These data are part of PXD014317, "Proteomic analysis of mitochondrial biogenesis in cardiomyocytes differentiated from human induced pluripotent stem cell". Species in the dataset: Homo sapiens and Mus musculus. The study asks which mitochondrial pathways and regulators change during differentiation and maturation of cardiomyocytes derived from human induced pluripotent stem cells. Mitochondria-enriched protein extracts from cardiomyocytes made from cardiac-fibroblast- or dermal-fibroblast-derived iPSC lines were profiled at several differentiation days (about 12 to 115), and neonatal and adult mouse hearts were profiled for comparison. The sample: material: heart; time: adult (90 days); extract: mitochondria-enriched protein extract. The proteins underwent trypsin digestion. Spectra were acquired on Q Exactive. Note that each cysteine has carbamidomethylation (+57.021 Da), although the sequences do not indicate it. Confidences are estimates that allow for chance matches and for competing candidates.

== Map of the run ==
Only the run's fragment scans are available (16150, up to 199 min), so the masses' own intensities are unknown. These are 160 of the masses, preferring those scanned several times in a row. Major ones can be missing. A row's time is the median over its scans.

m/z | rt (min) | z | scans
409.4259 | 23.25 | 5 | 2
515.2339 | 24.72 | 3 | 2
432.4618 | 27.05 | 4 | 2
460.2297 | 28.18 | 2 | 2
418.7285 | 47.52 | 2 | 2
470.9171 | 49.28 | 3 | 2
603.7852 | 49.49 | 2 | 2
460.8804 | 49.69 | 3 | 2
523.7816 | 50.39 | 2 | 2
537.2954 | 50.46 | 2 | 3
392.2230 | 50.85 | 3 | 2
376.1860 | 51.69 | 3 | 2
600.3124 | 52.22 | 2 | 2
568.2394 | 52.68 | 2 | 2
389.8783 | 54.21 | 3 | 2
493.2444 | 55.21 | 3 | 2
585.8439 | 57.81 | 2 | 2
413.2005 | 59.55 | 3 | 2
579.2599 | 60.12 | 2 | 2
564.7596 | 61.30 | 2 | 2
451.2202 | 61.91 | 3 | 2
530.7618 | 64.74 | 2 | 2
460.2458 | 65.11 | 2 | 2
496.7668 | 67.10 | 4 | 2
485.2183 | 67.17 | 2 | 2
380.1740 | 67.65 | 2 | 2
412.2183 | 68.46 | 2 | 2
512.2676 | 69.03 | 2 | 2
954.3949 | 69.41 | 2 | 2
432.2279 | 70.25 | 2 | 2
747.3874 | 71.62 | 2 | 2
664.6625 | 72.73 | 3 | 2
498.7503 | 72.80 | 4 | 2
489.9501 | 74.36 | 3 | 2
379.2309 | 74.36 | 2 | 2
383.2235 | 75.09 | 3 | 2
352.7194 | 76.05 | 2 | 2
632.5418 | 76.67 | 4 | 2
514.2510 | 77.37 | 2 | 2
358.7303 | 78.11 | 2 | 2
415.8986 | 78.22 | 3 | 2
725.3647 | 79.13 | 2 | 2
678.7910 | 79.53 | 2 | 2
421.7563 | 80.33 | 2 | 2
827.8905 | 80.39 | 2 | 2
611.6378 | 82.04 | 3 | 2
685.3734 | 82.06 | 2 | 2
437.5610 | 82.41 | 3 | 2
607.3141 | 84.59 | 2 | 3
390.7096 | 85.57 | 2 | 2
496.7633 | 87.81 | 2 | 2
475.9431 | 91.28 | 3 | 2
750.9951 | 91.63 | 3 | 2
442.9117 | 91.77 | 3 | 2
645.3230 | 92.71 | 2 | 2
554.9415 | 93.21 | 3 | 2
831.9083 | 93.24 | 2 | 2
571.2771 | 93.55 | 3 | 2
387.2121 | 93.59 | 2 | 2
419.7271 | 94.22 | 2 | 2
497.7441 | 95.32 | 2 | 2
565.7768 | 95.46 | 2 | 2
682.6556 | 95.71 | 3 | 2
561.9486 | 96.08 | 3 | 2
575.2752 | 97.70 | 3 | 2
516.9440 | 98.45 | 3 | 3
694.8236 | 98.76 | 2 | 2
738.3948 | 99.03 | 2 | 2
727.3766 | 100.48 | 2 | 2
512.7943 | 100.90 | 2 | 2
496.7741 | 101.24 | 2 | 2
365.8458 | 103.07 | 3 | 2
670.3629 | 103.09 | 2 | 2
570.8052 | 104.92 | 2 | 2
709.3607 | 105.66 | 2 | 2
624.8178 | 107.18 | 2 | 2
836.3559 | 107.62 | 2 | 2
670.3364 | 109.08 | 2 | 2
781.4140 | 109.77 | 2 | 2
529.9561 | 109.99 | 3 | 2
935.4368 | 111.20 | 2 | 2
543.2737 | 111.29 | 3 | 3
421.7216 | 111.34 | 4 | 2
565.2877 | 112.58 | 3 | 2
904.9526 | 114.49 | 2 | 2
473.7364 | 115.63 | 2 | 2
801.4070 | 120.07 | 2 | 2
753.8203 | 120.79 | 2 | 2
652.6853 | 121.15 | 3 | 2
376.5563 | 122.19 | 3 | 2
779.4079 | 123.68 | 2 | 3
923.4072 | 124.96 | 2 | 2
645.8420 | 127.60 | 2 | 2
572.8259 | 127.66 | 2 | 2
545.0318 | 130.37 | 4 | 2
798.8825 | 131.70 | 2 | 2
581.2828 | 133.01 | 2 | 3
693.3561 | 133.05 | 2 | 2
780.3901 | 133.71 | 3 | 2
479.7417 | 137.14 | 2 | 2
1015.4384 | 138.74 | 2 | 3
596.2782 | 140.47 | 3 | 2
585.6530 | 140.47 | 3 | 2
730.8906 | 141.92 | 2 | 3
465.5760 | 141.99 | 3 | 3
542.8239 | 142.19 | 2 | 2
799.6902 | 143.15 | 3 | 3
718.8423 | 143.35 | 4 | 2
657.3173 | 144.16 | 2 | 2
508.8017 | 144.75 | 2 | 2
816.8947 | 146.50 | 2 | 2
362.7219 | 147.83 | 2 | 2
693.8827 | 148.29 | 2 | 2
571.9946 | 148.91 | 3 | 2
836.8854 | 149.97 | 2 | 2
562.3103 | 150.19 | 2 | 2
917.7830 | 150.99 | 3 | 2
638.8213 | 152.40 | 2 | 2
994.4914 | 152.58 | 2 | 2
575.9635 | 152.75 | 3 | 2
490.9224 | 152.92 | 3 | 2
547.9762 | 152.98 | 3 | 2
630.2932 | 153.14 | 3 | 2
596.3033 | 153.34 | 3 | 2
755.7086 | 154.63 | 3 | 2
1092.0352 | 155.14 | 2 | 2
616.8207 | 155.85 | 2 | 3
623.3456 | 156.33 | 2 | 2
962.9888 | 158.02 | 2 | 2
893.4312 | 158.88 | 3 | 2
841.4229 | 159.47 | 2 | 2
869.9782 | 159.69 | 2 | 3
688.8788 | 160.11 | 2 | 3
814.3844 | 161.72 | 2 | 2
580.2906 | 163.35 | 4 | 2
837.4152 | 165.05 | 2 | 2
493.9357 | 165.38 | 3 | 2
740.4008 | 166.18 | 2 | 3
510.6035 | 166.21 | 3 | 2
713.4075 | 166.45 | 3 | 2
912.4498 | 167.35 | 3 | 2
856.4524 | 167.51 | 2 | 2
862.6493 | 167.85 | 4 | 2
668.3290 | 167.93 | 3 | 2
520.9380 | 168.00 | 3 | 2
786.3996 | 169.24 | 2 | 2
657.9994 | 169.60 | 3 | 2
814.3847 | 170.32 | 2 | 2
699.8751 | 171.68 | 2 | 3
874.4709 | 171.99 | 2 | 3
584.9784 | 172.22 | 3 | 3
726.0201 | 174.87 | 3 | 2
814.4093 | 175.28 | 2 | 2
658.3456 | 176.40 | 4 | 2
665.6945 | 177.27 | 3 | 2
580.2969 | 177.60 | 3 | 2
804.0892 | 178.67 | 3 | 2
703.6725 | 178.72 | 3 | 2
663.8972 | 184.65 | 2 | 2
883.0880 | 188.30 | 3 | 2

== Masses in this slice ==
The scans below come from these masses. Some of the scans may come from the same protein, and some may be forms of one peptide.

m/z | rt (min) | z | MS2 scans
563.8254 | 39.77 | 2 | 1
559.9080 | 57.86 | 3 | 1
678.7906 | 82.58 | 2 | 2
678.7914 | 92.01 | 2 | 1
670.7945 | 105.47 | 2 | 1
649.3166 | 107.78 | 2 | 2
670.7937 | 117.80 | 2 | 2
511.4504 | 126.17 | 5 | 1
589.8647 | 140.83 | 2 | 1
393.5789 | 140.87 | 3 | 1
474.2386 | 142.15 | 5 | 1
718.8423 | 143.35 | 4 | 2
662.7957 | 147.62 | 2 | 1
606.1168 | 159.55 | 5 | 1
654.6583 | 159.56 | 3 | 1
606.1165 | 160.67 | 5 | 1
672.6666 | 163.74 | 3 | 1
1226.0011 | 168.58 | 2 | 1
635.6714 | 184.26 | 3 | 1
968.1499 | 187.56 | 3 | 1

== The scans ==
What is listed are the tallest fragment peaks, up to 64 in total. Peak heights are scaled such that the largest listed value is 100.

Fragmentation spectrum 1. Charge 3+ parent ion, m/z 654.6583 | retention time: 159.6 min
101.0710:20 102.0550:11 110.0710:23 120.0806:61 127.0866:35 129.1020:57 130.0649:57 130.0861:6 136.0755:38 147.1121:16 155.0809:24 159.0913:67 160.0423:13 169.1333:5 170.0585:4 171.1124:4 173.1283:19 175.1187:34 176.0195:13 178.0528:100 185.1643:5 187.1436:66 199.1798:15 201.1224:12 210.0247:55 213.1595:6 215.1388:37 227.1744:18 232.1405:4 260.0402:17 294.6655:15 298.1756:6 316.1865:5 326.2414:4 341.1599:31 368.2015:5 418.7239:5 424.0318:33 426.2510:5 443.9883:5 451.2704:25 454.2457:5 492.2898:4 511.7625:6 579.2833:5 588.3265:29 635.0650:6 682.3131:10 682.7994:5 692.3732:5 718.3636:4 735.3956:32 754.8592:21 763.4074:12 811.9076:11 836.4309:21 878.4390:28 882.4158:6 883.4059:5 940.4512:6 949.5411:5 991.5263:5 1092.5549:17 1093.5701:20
Top candidate: GPWLKQDDWTFHYLR [high, 99%]
Source protein: NADH dehydrogenase [ubiquinone] 1 alpha subcomplex subunit 10, mitochondrial (Ndufa10, Q99LC3)
Peak assignments:
101.0710: immonium Q
110.0710: immonium H
120.0806: immonium F
127.0866: a2+
136.0755: immonium Y
155.0809: b2+
159.0913: immonium W
175.1187: y1+
294.6655: y4++
341.1599: b3+
368.2015: y5++
418.7239: y6++
426.2510: a4+
451.2704: y3+
454.2457: b4+
511.7625: y7++
588.3265: y4+
682.3131: y10-NH3++
718.3636: y5-NH3+
735.3956: y5+
754.8592: y11++
836.4309: y6+
940.4512: b8+

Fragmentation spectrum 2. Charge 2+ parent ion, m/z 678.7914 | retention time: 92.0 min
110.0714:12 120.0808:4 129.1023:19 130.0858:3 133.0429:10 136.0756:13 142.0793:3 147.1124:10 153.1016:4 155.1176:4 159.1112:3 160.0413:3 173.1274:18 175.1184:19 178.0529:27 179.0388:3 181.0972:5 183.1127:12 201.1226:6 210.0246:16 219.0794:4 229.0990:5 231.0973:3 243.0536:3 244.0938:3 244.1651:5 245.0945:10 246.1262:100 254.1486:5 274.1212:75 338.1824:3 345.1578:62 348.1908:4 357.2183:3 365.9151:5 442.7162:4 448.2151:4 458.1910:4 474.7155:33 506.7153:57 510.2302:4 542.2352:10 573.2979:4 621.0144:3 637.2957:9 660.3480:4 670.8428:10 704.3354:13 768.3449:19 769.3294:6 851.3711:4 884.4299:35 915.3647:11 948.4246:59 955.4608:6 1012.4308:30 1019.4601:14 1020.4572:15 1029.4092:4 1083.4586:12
Top candidate: CLAPM(ox)MSEVM(ox)R [fairly high, 90%]; or CLAPM(ox)M(ox)SEVMR [very low, 5%]
The fragments leave the site open.
Source protein: Trifunctional enzyme subunit alpha, mitochondrial (Hadha, Q8BMS1)
Peak assignments, assuming the first:
133.0429: a1+
175.1184: y1+
219.0794: int. MS
245.0945: int. PM(ox)
246.1262: a2+
274.1212: b2+
345.1578: b3+
458.1910: y7++
474.7155: y8-CH4SO++
506.7153: y8++
542.2352: y9++
573.2979: y5-CH4SO+
637.2957: y5+
704.3354: y6-CH4SO+
851.3711: y7-CH4SO+
915.3647: y7+
948.4246: y8-CH4SO+
1012.4308: y8+
1019.4601: y9-CH4SO+
1020.4572: y9-CH4SO+ 13C
1083.4586: y9+

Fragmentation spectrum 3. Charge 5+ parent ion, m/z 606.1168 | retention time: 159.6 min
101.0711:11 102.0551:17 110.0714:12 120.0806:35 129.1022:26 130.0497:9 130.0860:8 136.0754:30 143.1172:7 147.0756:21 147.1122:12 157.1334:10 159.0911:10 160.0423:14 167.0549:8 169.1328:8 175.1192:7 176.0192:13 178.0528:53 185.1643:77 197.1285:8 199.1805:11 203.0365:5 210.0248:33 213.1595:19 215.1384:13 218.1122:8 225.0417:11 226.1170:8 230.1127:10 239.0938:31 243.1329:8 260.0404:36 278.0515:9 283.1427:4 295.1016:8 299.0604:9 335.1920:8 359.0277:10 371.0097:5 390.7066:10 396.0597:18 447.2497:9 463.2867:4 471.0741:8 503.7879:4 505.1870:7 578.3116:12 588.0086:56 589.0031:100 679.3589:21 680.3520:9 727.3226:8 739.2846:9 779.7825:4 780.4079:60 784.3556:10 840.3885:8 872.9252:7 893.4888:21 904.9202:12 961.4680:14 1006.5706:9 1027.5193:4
Top candidate: VIGM(ox)HYFSPVDKM(ox)QLLEIITTDKTSK [fairly high, 90%]
Source protein: Trifunctional enzyme subunit alpha, mitochondrial (Hadha, Q8BMS1)
Peak assignments:
101.0711: immonium Q
102.0551: immonium E
110.0714: immonium H
120.0806: immonium F
129.1022: y1-H2O+
130.0860: y1-NH3+
136.0754: immonium Y
147.1122: y1+
169.1328: int. PV-CO
185.1643: a2+
197.1285: int. PV
213.1595: b2+
215.1384: int. IT
243.1329: int. LE
335.1920: y3+
390.7066: y7++
447.2497: y8++
463.2867: y4+
503.7879: y9++
505.1870: int. GM(ox)HY
578.3116: y5+
589.0031: y15+++
679.3589: y6+
780.4079: y7+
893.4888: y8+
1006.5706: y9+

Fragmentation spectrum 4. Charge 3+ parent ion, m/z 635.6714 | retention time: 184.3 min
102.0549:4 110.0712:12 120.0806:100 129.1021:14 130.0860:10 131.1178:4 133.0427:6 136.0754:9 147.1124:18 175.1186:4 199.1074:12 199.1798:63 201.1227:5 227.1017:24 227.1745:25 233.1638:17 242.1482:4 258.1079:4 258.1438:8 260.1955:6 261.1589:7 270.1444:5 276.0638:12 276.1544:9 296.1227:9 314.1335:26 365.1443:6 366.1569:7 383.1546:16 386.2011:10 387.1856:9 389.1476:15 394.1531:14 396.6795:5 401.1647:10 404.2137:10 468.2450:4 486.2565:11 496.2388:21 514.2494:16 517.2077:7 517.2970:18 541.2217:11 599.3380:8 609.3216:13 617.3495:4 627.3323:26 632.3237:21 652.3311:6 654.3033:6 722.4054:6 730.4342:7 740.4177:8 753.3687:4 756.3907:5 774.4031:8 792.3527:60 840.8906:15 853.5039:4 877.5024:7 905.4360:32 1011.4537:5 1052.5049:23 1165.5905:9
Top candidate: ILPESSILFLCDLQEK [high, 99%]
Source protein: Isochorismatase domain-containing protein 2A (Isoc2a, P85094)
Peak assignments:
102.0549: immonium E
120.0806: immonium F
129.1021: y1-H2O+
130.0860: y1-NH3+
133.0427: immonium C(cam)
147.1124: y1+
199.1074: int. PE-CO
199.1798: a2+
201.1227: int. SI
227.1017: int. PE
227.1745: b2+
233.1638: int. LF-CO
242.1482: int. LQ
258.1079: int. QE
258.1438: y2-H2O+
261.1589: int. LF
276.0638: int. CD
276.1544: y2+
296.1227: int. PES-H2O
314.1335: int. PES
386.2011: y3-H2O+
387.1856: y3-NH3+
389.1476: int. LCD
396.6795: y6++
401.1647: int. PESS
404.2137: y3+
514.2494: int. PESSI
517.2077: int. CDLQ
517.2970: y4+
599.3380: a6+
609.3216: b6-H2O+
627.3323: b6+
632.3237: y5+
722.4054: b7-H2O+
740.4177: b7+
792.3527: y6+
853.5039: b8+
905.4360: y7+
1052.5049: y8+
1165.5905: y9+

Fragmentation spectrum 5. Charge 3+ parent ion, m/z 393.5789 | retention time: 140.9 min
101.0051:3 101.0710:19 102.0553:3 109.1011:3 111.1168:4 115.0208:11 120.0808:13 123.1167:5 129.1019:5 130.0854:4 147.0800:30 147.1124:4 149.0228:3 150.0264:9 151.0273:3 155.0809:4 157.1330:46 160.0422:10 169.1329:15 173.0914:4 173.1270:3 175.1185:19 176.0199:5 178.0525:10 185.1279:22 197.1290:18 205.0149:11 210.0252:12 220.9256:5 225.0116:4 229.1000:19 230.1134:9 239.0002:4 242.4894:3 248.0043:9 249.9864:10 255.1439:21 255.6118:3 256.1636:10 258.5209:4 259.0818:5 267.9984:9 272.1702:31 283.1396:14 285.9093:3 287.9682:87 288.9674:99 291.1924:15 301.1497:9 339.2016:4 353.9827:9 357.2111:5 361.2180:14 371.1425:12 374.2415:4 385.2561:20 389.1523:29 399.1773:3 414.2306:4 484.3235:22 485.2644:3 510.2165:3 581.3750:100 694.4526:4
Top candidate: ALATQLPVIPR [high, 99%]
Source protein: Oxaloacetate tautomerase Fahd2a, mitochondrial (Fahd2a, Q3TC72)
Peak assignments:
101.0710: immonium Q
157.1330: a2+
175.1185: y1+
185.1279: b2+
255.1439: y2-NH3+
256.1636: b3+
272.1702: y2+
283.1396: int. ATQ-H2O
291.1924: y5++
301.1497: int. ATQ
339.2016: b4-H2O+
357.2111: b4+
385.2561: y3+
414.2306: int. LATQ
484.3235: y4+
485.2644: b5+
581.3750: y5+
694.4526: y6+

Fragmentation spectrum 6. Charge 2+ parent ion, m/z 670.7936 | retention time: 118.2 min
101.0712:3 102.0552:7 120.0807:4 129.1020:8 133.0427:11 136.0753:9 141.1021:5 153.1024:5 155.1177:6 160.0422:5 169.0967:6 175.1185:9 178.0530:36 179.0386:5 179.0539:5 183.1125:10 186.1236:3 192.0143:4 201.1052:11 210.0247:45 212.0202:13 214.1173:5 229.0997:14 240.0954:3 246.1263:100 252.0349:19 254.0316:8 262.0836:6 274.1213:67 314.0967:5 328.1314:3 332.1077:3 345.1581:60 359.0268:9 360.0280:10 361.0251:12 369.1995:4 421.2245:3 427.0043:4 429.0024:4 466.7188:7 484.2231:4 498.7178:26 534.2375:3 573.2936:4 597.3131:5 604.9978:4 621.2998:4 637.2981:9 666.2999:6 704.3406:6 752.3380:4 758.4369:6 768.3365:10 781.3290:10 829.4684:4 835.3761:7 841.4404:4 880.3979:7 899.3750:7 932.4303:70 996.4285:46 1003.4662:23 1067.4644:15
Relative to scan 2, the neutral mass is about 16.00 Da lighter. Shared peaks include that scan's b2+, b3+, y1+ and y5+. Moved by the same mass, divided by the ion's charge: scan 2's y7+ to 899.3750, y8+ to 996.4285, y8++ to 498.7178, y9+ to 1067.4644, y9++ to 534.2375.
Top candidate: CLAPMMSEVM(ox)R [fairly high, 85%]; or CLAPMM(ox)SEVMR [very low, 10%]
The fragments leave the site open.
Source protein: Trifunctional enzyme subunit alpha, mitochondrial (Hadha, Q8BMS1)
Peak assignments, assuming the first:
102.0552: immonium E
133.0427: a1+
141.1021: int. AP-CO
169.0967: int. AP
175.1185: y1+
201.1052: int. PM-CO
229.0997: int. PM
246.1263: a2+
274.1213: b2+
345.1581: b3+
421.2245: y3+
466.7188: y8-CH4SO++
498.7178: y8++
534.2375: y9++
573.2936: y5-CH4SO+
637.2981: y5+
704.3406: y6-CH4SO+
768.3365: y6+
835.3761: y7-CH4SO+
899.3750: y7+
932.4303: y8-CH4SO+
996.4285: y8+
1003.4662: y9-CH4SO+
1067.4644: y9+

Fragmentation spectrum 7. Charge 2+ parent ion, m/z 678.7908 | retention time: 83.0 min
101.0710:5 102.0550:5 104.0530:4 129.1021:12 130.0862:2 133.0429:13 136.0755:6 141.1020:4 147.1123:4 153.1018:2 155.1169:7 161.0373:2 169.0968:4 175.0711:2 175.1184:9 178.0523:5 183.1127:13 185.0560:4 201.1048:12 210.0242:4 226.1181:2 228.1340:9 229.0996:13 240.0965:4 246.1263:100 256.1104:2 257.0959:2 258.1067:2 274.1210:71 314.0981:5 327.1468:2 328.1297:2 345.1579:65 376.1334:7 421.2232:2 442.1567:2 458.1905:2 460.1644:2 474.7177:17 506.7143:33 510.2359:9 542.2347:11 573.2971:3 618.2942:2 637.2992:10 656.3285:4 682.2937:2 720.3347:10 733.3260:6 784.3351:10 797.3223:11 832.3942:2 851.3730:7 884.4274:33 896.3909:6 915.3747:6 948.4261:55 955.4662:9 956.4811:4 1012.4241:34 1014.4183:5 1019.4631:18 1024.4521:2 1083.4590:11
The same precursor as scan 2, but 9 min earlier. A modification may sit on another residue here, which would move the fragments between the two sites. Recurring here: that scan's y1+, y5+, y7+, y7++, y8+, y8++, y9+ and y9++.
Top candidate: CLAPMM(ox)SEVM(ox)R [fairly high, 95%]
Source protein: Trifunctional enzyme subunit alpha, mitochondrial (Hadha, Q8BMS1)
Peak assignments:
102.0550: immonium E
104.0530: immonium M
133.0429: a1+
141.1020: int. AP-CO
169.0968: int. AP
175.1184: y1+
201.1048: int. PM-CO
229.0996: int. PM
246.1263: a2+
256.1104: b2-H2O+
274.1210: b2+
327.1468: b3-H2O+
345.1579: b3+
376.1334: int. PMM(ox)
421.2232: y3+
458.1905: y7++
474.7177: y8-CH4SO++
506.7143: y8++
510.2359: y9-CH4SO++
542.2347: y9++
573.2971: y5-CH4SO+
637.2992: y5+
720.3347: y6-CH4SO+
784.3351: y6+
851.3730: y7-CH4SO+
915.3747: y7+
948.4261: y8-CH4SO+
1012.4241: y8+
1019.4631: y9-CH4SO+
1083.4590: y9+

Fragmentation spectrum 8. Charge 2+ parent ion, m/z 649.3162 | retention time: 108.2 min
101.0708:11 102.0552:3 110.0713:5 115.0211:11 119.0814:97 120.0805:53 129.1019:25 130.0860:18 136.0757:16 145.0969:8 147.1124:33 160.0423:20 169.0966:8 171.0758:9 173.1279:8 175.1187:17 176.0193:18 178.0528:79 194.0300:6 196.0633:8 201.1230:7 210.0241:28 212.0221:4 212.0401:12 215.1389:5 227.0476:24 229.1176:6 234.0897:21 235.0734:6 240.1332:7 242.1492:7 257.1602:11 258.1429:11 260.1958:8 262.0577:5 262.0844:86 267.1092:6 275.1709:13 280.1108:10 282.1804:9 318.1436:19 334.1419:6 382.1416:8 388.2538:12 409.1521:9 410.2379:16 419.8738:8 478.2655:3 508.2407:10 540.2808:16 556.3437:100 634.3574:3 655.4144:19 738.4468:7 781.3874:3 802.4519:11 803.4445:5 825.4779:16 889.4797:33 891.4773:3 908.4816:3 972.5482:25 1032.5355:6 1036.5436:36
Top candidate: TCFSM(ox)VPALQK [high, 99%]
Source protein: Isochorismatase domain-containing protein 2A (Isoc2a, P85094)
Peak assignments:
101.0708: immonium Q
120.0805: immonium F
129.1019: y1-H2O+
130.0860: y1-NH3+
147.1124: y1+
169.0966: int. PA
234.0897: a2+
235.0734: int. SM(ox)
242.1492: int. LQ
257.1602: y2-H2O+
258.1429: y2-NH3+
262.0844: b2+
275.1709: y2+
282.1804: int. PAL
334.1419: int. SM(ox)V
382.1416: int. FSM(ox)
388.2538: y3+
409.1521: b3+
410.2379: int. PALQ
556.3437: y5+
655.4144: y6+
738.4468: y7-CH4SO+
802.4519: y7+
825.4779: y8-CH4SO+
889.4797: y8+
972.5482: y9-CH4SO+
1036.5436: y9+

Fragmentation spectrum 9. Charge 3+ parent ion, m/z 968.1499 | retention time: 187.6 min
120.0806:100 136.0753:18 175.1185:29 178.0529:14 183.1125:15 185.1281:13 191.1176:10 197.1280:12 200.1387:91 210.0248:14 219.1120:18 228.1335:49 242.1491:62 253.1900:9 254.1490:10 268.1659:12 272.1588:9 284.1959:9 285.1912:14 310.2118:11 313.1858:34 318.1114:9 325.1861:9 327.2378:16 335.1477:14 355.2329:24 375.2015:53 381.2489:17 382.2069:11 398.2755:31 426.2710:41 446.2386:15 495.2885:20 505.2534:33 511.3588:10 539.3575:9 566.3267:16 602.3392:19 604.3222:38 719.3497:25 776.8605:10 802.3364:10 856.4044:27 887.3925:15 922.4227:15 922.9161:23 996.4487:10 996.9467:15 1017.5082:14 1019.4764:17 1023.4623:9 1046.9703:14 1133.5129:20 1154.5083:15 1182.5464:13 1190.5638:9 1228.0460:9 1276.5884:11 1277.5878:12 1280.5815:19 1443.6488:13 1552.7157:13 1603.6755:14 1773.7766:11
Top candidate: AGLLALSALTFAGLCYFNYHDVGICR [high, 99%]
Source protein: Succinate dehydrogenase [ubiquinone] cytochrome b small subunit, mitochondrial (Sdhd, Q9CXV1)
Peak assignments:
120.0806: immonium F
136.0753: immonium Y
175.1185: y1+
185.1281: int. LA
191.1176: int. FA-CO
219.1120: int. FA
242.1491: b3+
254.1490: int. ALS-H2O
272.1588: int. ALS
284.1959: int. GLL
327.2378: a4+
335.1477: y2+
355.2329: b4+
398.2755: a5+
426.2710: b5+
505.2534: y4+
511.3588: a6+
539.3575: b6+
604.3222: y5+
719.3497: y6+
802.3364: y12++
856.4044: y7+
887.3925: y14++
922.9161: y15++
996.4487: y16++
996.9467: y16++ 13C
1019.4764: y8+
1046.9703: y17++
1133.5129: y9+
1182.5464: y20++
1280.5815: y10+
1443.6488: y11+
1603.6755: y12+
1773.7766: y14+

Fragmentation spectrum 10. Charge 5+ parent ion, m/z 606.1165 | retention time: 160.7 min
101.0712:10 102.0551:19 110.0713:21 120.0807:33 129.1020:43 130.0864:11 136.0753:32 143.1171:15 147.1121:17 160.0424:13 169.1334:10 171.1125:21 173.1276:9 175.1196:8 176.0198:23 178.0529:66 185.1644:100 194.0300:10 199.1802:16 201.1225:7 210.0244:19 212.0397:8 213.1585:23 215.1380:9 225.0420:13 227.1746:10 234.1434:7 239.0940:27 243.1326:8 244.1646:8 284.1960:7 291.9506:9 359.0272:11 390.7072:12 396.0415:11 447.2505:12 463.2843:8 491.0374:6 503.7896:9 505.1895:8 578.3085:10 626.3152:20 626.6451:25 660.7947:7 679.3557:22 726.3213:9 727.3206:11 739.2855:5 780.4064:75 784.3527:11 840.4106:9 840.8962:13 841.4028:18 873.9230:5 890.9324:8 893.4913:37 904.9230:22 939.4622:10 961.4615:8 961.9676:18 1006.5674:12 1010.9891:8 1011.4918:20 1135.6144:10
The same precursor as scan 3. Shared peaks include that scan's y5+, y6+, y7+, y7++, y8+, y8++, y9+ and y9++.
Top candidate: VIGM(ox)HYFSPVDKM(ox)QLLEIITTDKTSK [fairly high, 90%]
Source protein: Trifunctional enzyme subunit alpha, mitochondrial (Hadha, Q8BMS1)
Peak assignments:
101.0712: immonium Q
102.0551: immonium E
110.0713: immonium H
120.0807: immonium F
129.1020: y1-H2O+
130.0864: y1-NH3+
136.0753: immonium Y
143.1171: int. IG-CO
147.1121: y1+
171.1125: int. IG
185.1644: a2+
199.1802: int. LL-CO
213.1585: b2+
215.1380: int. IT
227.1746: int. LL
234.1434: y2+
243.1326: int. LE
390.7072: y7++
447.2505: y8++
463.2843: y4+
503.7896: y9++
578.3085: y5+
679.3557: y6+
780.4064: y7+
893.4913: y8+
1006.5674: y9+
1010.9891: b17++
1135.6144: y10+

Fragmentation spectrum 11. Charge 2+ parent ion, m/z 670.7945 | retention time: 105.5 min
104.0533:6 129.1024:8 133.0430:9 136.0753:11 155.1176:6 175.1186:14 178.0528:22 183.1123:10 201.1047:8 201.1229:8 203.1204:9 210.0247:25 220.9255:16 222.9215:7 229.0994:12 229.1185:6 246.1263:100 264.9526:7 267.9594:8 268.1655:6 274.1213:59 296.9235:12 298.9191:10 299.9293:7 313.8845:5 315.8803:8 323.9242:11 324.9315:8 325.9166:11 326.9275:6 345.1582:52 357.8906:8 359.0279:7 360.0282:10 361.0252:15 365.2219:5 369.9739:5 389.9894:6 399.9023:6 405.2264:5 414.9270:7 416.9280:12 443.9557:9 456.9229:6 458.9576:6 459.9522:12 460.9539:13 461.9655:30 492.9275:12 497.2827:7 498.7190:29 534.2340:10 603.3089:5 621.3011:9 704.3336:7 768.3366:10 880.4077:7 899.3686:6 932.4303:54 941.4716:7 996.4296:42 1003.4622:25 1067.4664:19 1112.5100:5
Same precursor as scan 6, but 13 min earlier. A modification may sit on another residue here, which would move the fragments between the two sites. Recurring here: that scan's b3+, y1+, y6+, y7+, y8+, y8++, y9+ and y9++.
Top candidate: CLAPMM(ox)SEVMR [fairly high, 95%]
Source protein: Trifunctional enzyme subunit alpha, mitochondrial (Hadha, Q8BMS1)
Peak assignments:
104.0533: immonium M
133.0430: a1+
175.1186: y1+
201.1047: int. PM-CO
201.1229: int. EV-CO
229.0994: int. PM
229.1185: int. EV
246.1263: a2+
274.1213: b2+
345.1582: b3+
405.2264: y3+
498.7190: y8++
534.2340: y9++
621.3011: y5+
704.3336: y6-CH4SO+
768.3366: y6+
899.3686: y7+
932.4303: y8-CH4SO+
996.4296: y8+
1003.4622: y9-CH4SO+
1067.4664: y9+

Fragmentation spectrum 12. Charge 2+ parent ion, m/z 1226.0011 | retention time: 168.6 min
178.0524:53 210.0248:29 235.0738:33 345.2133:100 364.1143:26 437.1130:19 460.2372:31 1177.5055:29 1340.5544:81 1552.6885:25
Top candidate: M(ox)SEM(ox)CEVLVYDSWEAEDPTK [fairly high, 90%]
Source protein: NADH dehydrogenase [ubiquinone] 1 alpha subcomplex subunit 10, mitochondrial (Ndufa10, Q99LC3)
Peak assignments:
235.0738: b2+
345.2133: y3+
364.1143: b3+
437.1130: int. EM(ox)C
460.2372: y4+
1177.5055: y10+
1340.5544: y11+
1552.6885: y13+

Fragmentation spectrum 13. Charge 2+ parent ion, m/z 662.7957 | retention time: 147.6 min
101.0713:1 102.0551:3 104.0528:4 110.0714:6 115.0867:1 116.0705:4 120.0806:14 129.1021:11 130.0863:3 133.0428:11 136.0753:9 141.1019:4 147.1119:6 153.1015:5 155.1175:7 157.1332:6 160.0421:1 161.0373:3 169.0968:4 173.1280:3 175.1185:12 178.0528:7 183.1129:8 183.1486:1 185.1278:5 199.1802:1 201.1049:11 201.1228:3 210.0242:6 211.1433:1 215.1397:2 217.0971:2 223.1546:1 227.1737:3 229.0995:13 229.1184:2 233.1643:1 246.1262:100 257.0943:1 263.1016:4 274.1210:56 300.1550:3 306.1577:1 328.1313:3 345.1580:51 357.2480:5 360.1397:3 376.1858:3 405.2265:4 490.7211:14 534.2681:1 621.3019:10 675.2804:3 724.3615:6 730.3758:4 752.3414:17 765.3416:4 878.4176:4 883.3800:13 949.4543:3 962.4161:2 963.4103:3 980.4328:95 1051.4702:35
Compared with scan 6, the neutral mass is about 16.00 Da lighter. The peaks in common include scan 6's b2+, b3+ and y1+. Moved by the same mass: that scan's y3+ to 405.2265, y5+ to 621.3019, y6+ to 752.3414, y7+ to 883.3800, y8+ to 980.4328.
Top candidate: CLAPMMSEVMR [high, 99%]
Source protein: Trifunctional enzyme subunit alpha, mitochondrial (Hadha, Q8BMS1)
Peak assignments:
102.0551: immonium E
104.0528: immonium M
133.0428: a1+
141.1019: int. AP-CO
157.1332: int. LA-CO
169.0968: int. AP
175.1185: y1+
185.1278: int. LA
201.1049: int. PM-CO
201.1228: int. EV-CO
229.0995: int. PM
229.1184: int. EV
246.1262: a2+
274.1210: b2+
306.1577: y2+
345.1580: b3+
360.1397: int. PMM
405.2265: y3+
490.7211: y8++
534.2681: y4+
621.3019: y5+
675.2804: int. PMMSEV
752.3414: y6+
883.3800: y7+
962.4161: y8-H2O+
963.4103: y8-NH3+
980.4328: y8+
1051.4702: y9+

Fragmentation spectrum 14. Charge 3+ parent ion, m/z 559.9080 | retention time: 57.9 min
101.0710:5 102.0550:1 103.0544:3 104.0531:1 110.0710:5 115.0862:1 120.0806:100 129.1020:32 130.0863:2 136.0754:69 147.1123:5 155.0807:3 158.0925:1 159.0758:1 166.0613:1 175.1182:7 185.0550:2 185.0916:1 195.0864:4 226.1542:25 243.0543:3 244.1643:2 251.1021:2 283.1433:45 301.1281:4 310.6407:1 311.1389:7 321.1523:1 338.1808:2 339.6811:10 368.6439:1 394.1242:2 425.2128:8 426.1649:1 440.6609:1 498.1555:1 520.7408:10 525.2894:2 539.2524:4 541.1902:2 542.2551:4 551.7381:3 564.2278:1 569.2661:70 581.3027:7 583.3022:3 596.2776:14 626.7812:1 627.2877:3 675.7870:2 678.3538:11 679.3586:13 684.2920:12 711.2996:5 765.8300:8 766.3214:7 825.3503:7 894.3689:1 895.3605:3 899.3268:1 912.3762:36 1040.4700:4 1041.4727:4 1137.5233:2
Top candidate: FYDDPKSNDGNSYR [high, 99%]
Source protein: NADH dehydrogenase [ubiquinone] 1 alpha subcomplex subunit 10, mitochondrial (Ndufa10, Q99LC3)
Peak assignments:
120.0806: immonium F
136.0754: immonium Y
158.0925: y1-NH3+
175.1182: y1+
226.1542: int. PK
251.1021: int. SY
283.1433: a2+
311.1389: b2+
321.1523: y2-NH3+
338.1808: y2+
394.1242: int. YDD
425.2128: y3+
426.1649: b3+
520.7408: y9++
539.2524: y4+
541.1902: b4+
542.2551: int. PKSND
569.2661: y10++
596.2776: y5+
626.7812: y11++
684.2920: y12++
711.2996: y6+
765.8300: y13++
825.3503: y7+
894.3689: y8-H2O+
912.3762: y8+
1040.4700: y9+
1041.4727: y9+ 13C
1137.5233: y10+

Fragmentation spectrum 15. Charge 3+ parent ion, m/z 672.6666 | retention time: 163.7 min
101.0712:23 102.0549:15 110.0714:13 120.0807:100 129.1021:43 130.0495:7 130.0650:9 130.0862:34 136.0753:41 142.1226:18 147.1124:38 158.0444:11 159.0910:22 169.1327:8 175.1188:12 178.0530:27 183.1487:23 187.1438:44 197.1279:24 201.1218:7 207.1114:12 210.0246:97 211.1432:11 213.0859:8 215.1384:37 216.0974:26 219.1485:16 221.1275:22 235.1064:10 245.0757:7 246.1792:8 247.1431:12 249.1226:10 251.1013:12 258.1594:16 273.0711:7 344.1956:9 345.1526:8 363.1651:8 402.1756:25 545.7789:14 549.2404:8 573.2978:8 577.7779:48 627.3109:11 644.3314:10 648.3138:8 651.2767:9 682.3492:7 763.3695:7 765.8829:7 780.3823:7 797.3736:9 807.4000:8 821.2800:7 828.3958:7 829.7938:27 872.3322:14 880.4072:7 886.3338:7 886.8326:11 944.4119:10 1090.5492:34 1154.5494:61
Top candidate: ITFSQWVPLM(ox)DESYRK [fairly high, 90%]
Source protein: Bifunctional epoxide hydrolase 2 (Ephx2, P34914)
Peak assignments:
101.0712: immonium Q
102.0549: immonium E
120.0807: immonium F
129.1021: y1-H2O+
130.0862: y1-NH3+
136.0753: immonium Y
147.1124: y1+
159.0910: immonium W
183.1487: int. PL-CO
187.1438: a2+
197.1279: b2-H2O+
207.1114: int. FS-CO
211.1432: int. PL
215.1384: b2+
216.0974: int. SQ
221.1275: int. TF-CO
235.1064: int. FS
245.0757: int. DE
249.1226: int. TF
251.1013: int. SY
344.1956: b3-H2O+
345.1526: int. FSQ-H2O
363.1651: int. FSQ
402.1756: int. SQW
545.7789: y9-CH4SO++
549.2404: int. FSQW
577.7779: y9++
627.3109: y10++
682.3492: y5+
763.3695: b6+
797.3736: y6+
944.4119: y7+
1090.5492: y9-CH4SO+
1154.5494: y9+

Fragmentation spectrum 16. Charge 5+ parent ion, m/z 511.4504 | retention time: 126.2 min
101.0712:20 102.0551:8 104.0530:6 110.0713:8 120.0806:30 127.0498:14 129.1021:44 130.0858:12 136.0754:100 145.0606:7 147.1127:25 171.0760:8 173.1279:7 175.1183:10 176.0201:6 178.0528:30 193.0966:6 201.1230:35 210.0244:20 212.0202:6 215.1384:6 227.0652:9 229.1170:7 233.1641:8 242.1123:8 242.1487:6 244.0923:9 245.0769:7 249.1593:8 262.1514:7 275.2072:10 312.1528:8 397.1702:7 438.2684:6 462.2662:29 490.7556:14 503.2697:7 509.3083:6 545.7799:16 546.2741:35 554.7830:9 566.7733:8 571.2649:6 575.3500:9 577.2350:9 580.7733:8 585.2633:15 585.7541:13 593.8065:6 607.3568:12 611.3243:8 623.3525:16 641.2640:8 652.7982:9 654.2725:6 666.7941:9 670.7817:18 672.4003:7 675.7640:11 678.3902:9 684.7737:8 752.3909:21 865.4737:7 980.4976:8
Top candidate: GDPHEM(ox)KVTSAYLQDIENAYKK [high, 99%]
Source protein: NADH dehydrogenase [ubiquinone] 1 alpha subcomplex subunit 10, mitochondrial (Ndufa10, Q99LC3)
Peak assignments:
101.0712: immonium Q
102.0551: immonium E
104.0530: immonium M
110.0713: immonium H
129.1021: y1-H2O+
130.0858: y1-NH3+
136.0754: immonium Y
145.0606: a2+
147.1127: y1+
173.1279: int. VT-CO
201.1230: int. VT
229.1170: int. DI
242.1123: a3+
242.1487: int. LQ
244.0923: int. QD
275.2072: y2+
397.1702: b7-H2O++
438.2684: y3+
490.7556: y8++
509.3083: y4+
545.7799: y9-H2O++
546.2741: y9-NH3++
554.7830: y9++
585.2633: b11++
611.3243: y10++
623.3525: y5+
666.7941: b12++
752.3909: y6+
865.4737: y7+
980.4976: y8+

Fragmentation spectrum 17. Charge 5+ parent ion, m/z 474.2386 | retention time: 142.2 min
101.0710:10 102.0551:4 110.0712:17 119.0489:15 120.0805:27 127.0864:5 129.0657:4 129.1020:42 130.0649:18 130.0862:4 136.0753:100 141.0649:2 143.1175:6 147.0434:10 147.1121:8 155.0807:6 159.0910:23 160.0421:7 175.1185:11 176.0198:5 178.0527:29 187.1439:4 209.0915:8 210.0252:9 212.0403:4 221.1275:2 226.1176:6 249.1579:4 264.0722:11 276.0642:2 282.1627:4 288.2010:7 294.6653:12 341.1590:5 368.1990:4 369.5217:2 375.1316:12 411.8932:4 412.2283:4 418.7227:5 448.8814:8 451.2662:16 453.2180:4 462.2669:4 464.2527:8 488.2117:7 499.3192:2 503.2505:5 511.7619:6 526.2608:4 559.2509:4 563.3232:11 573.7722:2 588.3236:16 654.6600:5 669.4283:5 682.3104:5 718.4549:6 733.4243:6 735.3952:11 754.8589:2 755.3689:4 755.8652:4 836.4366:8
Relative to scan 1, the neutral mass is about 405.20 Da heavier. Recurring here: that scan's y4+, y4++, y5+, y5++, y6+, y6++, y7++ and y11++.
Top candidate: YNKGPWLKQDDWTFHYLR [high, 99%]
Source protein: NADH dehydrogenase [ubiquinone] 1 alpha subcomplex subunit 10, mitochondrial (Ndufa10, Q99LC3)
Peak assignments:
101.0710: immonium Q
110.0712: immonium H
120.0805: immonium F
127.0864: int. GP-CO
136.0753: immonium Y
155.0807: int. GP
159.0910: immonium W
175.1185: y1+
288.2010: y2+
294.6653: y4++
341.1590: int. GPW
368.1990: y5++
418.7227: y6++
451.2662: y3+
503.2505: y7-NH3++
511.7619: y7++
588.3236: y4+
654.6600: y15+++
682.3104: y10-NH3++
735.3952: y5+
754.8589: y11++
836.4366: y6+

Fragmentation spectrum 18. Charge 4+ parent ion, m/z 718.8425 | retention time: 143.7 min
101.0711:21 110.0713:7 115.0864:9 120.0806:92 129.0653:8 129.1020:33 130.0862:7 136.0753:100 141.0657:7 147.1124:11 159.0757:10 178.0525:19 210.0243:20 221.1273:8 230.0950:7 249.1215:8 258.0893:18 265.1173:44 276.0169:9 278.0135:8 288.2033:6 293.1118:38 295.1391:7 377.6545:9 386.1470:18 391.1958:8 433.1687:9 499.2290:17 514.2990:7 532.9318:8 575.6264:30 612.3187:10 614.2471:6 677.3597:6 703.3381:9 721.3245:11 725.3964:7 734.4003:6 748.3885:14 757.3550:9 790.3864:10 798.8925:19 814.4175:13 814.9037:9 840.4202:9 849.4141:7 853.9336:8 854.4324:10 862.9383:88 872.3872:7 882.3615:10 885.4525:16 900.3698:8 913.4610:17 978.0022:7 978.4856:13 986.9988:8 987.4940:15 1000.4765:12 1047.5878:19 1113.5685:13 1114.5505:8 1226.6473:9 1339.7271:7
Top candidate: YESAYGTQFTPCQLLLDHANNSSKK [high, 99%]
Source protein: Trifunctional enzyme subunit alpha, mitochondrial (Hadha, Q8BMS1)
Peak assignments:
101.0711: immonium Q
110.0713: immonium H
120.0806: immonium F
129.1020: y1-H2O+
130.0862: y1-NH3+
136.0753: immonium Y
141.0657: int. SA-H2O
147.1124: y1+
159.0757: int. SA
221.1273: int. FT-CO
230.0950: int. PC-CO
249.1215: int. FT
258.0893: int. PC
265.1173: a2+
293.1118: b2+
386.1470: int. PCQ
433.1687: b4-H2O+
499.2290: int. PCQL
575.6264: y15+++
612.3187: int. PCQLL
614.2471: b5+
677.3597: y6+
725.3964: y13-H2O++
734.4003: y13++
748.3885: y7+
814.4175: y14++
853.9336: y15-H2O++
854.4324: y15-NH3++
862.9383: y15++
882.3615: b8-H2O+
885.4525: y8+
900.3698: b8+
913.4610: y16++
978.0022: y17-H2O++
978.4856: y17-NH3++
986.9988: y17++
987.4940: y17++ 13C
1000.4765: y9+
1113.5685: y10+
1226.6473: y11+
1339.7271: y12+

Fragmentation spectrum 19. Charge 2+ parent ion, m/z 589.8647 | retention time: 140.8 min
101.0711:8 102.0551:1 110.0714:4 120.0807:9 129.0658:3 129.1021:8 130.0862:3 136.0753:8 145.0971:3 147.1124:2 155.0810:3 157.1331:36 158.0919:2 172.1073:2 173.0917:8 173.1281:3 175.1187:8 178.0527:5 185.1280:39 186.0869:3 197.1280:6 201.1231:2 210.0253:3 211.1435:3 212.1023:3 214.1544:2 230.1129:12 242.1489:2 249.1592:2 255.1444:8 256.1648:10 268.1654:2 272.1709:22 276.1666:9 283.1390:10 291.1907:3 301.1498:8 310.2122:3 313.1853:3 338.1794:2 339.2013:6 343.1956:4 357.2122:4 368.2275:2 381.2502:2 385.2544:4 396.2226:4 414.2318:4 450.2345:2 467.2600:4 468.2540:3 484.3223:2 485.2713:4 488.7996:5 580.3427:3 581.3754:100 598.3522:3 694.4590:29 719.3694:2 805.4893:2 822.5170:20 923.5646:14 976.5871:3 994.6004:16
The same neutral mass as scan 5, at another charge and at about the same time. Shared peaks include scan 5's b5+, y1+, y2+, y3+, y4+, y5+, y5++ and y6+.
Top candidate: ALATQLPVIPR [high, 99%]
Source protein: Oxaloacetate tautomerase Fahd2a, mitochondrial (Fahd2a, Q3TC72)
Peak assignments:
101.0711: immonium Q
145.0971: int. AT-CO
155.0810: int. AT-H2O
157.1331: a2+
158.0919: y1-NH3+
173.0917: int. AT
175.1187: y1+
185.1280: b2+
197.1280: int. PV
211.1435: int. LP
212.1023: int. TQ-H2O
214.1544: int. QL-CO
230.1129: int. TQ
242.1489: int. QL
255.1444: y2-NH3+
256.1648: b3+
272.1709: y2+
283.1390: int. ATQ-H2O
291.1907: y5++
301.1498: int. ATQ
310.2122: int. LPV
339.2013: b4-H2O+
343.1956: int. TQL
357.2122: b4+
368.2275: y3-NH3+
385.2544: y3+
414.2318: int. LATQ
467.2600: b5-H2O+
484.3223: y4+
485.2713: b5+
488.7996: y9-H2O++
580.3427: b6-H2O+
581.3754: y5+
598.3522: b6+
694.4590: y6+
805.4893: y7-NH3+
822.5170: y7+
923.5646: y8+
976.5871: y9-H2O+
994.6004: y9+

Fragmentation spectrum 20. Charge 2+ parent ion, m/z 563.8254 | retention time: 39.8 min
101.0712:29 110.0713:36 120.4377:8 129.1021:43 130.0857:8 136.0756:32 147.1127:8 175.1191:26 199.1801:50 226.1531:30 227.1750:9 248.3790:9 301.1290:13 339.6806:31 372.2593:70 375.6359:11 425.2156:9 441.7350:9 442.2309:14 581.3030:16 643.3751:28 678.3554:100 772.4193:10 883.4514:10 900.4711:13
Top candidate: ILQEGVDPKK [high, 99%]
Source protein: Trifunctional enzyme subunit alpha, mitochondrial (Hadha, Q8BMS1)
Peak assignments:
101.0712: immonium Q
129.1021: y1-H2O+
130.0857: y1-NH3+
147.1127: y1+
199.1801: a2+
227.1750: b2+
372.2593: y3+
441.7350: y8-H2O++
442.2309: y8-NH3++
643.3751: y6+
772.4193: y7+
883.4514: y8-NH3+
900.4711: y8+

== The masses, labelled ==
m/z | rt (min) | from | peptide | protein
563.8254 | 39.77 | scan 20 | ILQEGVDPKK | Hadha
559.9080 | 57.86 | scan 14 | FYDDPKSNDGNSYR | Ndufa10
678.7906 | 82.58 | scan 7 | CLAPMM(ox)SEVM(ox)R | Hadha
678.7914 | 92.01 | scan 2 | CLAPM(ox)MSEVM(ox)R (site uncertain) | Hadha
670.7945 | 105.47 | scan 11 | CLAPMM(ox)SEVMR | Hadha
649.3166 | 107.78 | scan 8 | TCFSM(ox)VPALQK | Isoc2a
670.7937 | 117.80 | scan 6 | CLAPMMSEVM(ox)R (site uncertain) | Hadha
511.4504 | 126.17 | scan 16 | GDPHEM(ox)KVTSAYLQDIENAYKK | Ndufa10
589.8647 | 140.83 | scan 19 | ALATQLPVIPR | Fahd2a
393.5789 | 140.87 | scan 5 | ALATQLPVIPR | Fahd2a
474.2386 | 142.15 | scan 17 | YNKGPWLKQDDWTFHYLR | Ndufa10
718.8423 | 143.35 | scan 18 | YESAYGTQFTPCQLLLDHANNSSKK | Hadha
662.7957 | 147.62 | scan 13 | CLAPMMSEVMR | Hadha
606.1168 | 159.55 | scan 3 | VIGM(ox)HYFSPVDKM(ox)QLLEIITTDKTSK | Hadha
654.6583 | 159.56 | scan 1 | GPWLKQDDWTFHYLR | Ndufa10
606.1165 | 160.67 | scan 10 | VIGM(ox)HYFSPVDKM(ox)QLLEIITTDKTSK | Hadha
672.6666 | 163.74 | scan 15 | ITFSQWVPLM(ox)DESYRK | Ephx2
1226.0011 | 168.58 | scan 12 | M(ox)SEM(ox)CEVLVYDSWEAEDPTK | Ndufa10
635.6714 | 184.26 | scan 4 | ILPESSILFLCDLQEK | Isoc2a
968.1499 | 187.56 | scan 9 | AGLLALSALTFAGLCYFNYHDVGICR | Sdhd

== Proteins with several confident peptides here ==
- Scans 1, 12, 14, 16 and 17: 5 peptides of NADH dehydrogenase [ubiquinone] 1 alpha subcomplex subunit 10, mitochondrial (Ndufa10, Q99LC3). These scans cover residues 117-130, 222-243, 249-268 and 278-295 of its 355 residues.
- Scans 2, 3, 6, 7, 10, 11, 13, 18 and 20: 4 peptides of Trifunctional enzyme subunit alpha, mitochondrial (Hadha, Q8BMS1). These scans cover residues 494-519, 550-570 and 736-760 of its 763 residues.
- Scans 4 and 8: 2 peptides of Isochorismatase domain-containing protein 2A (Isoc2a, P85094). These scans cover residues 11-26 and 83-93 of its 206 residues.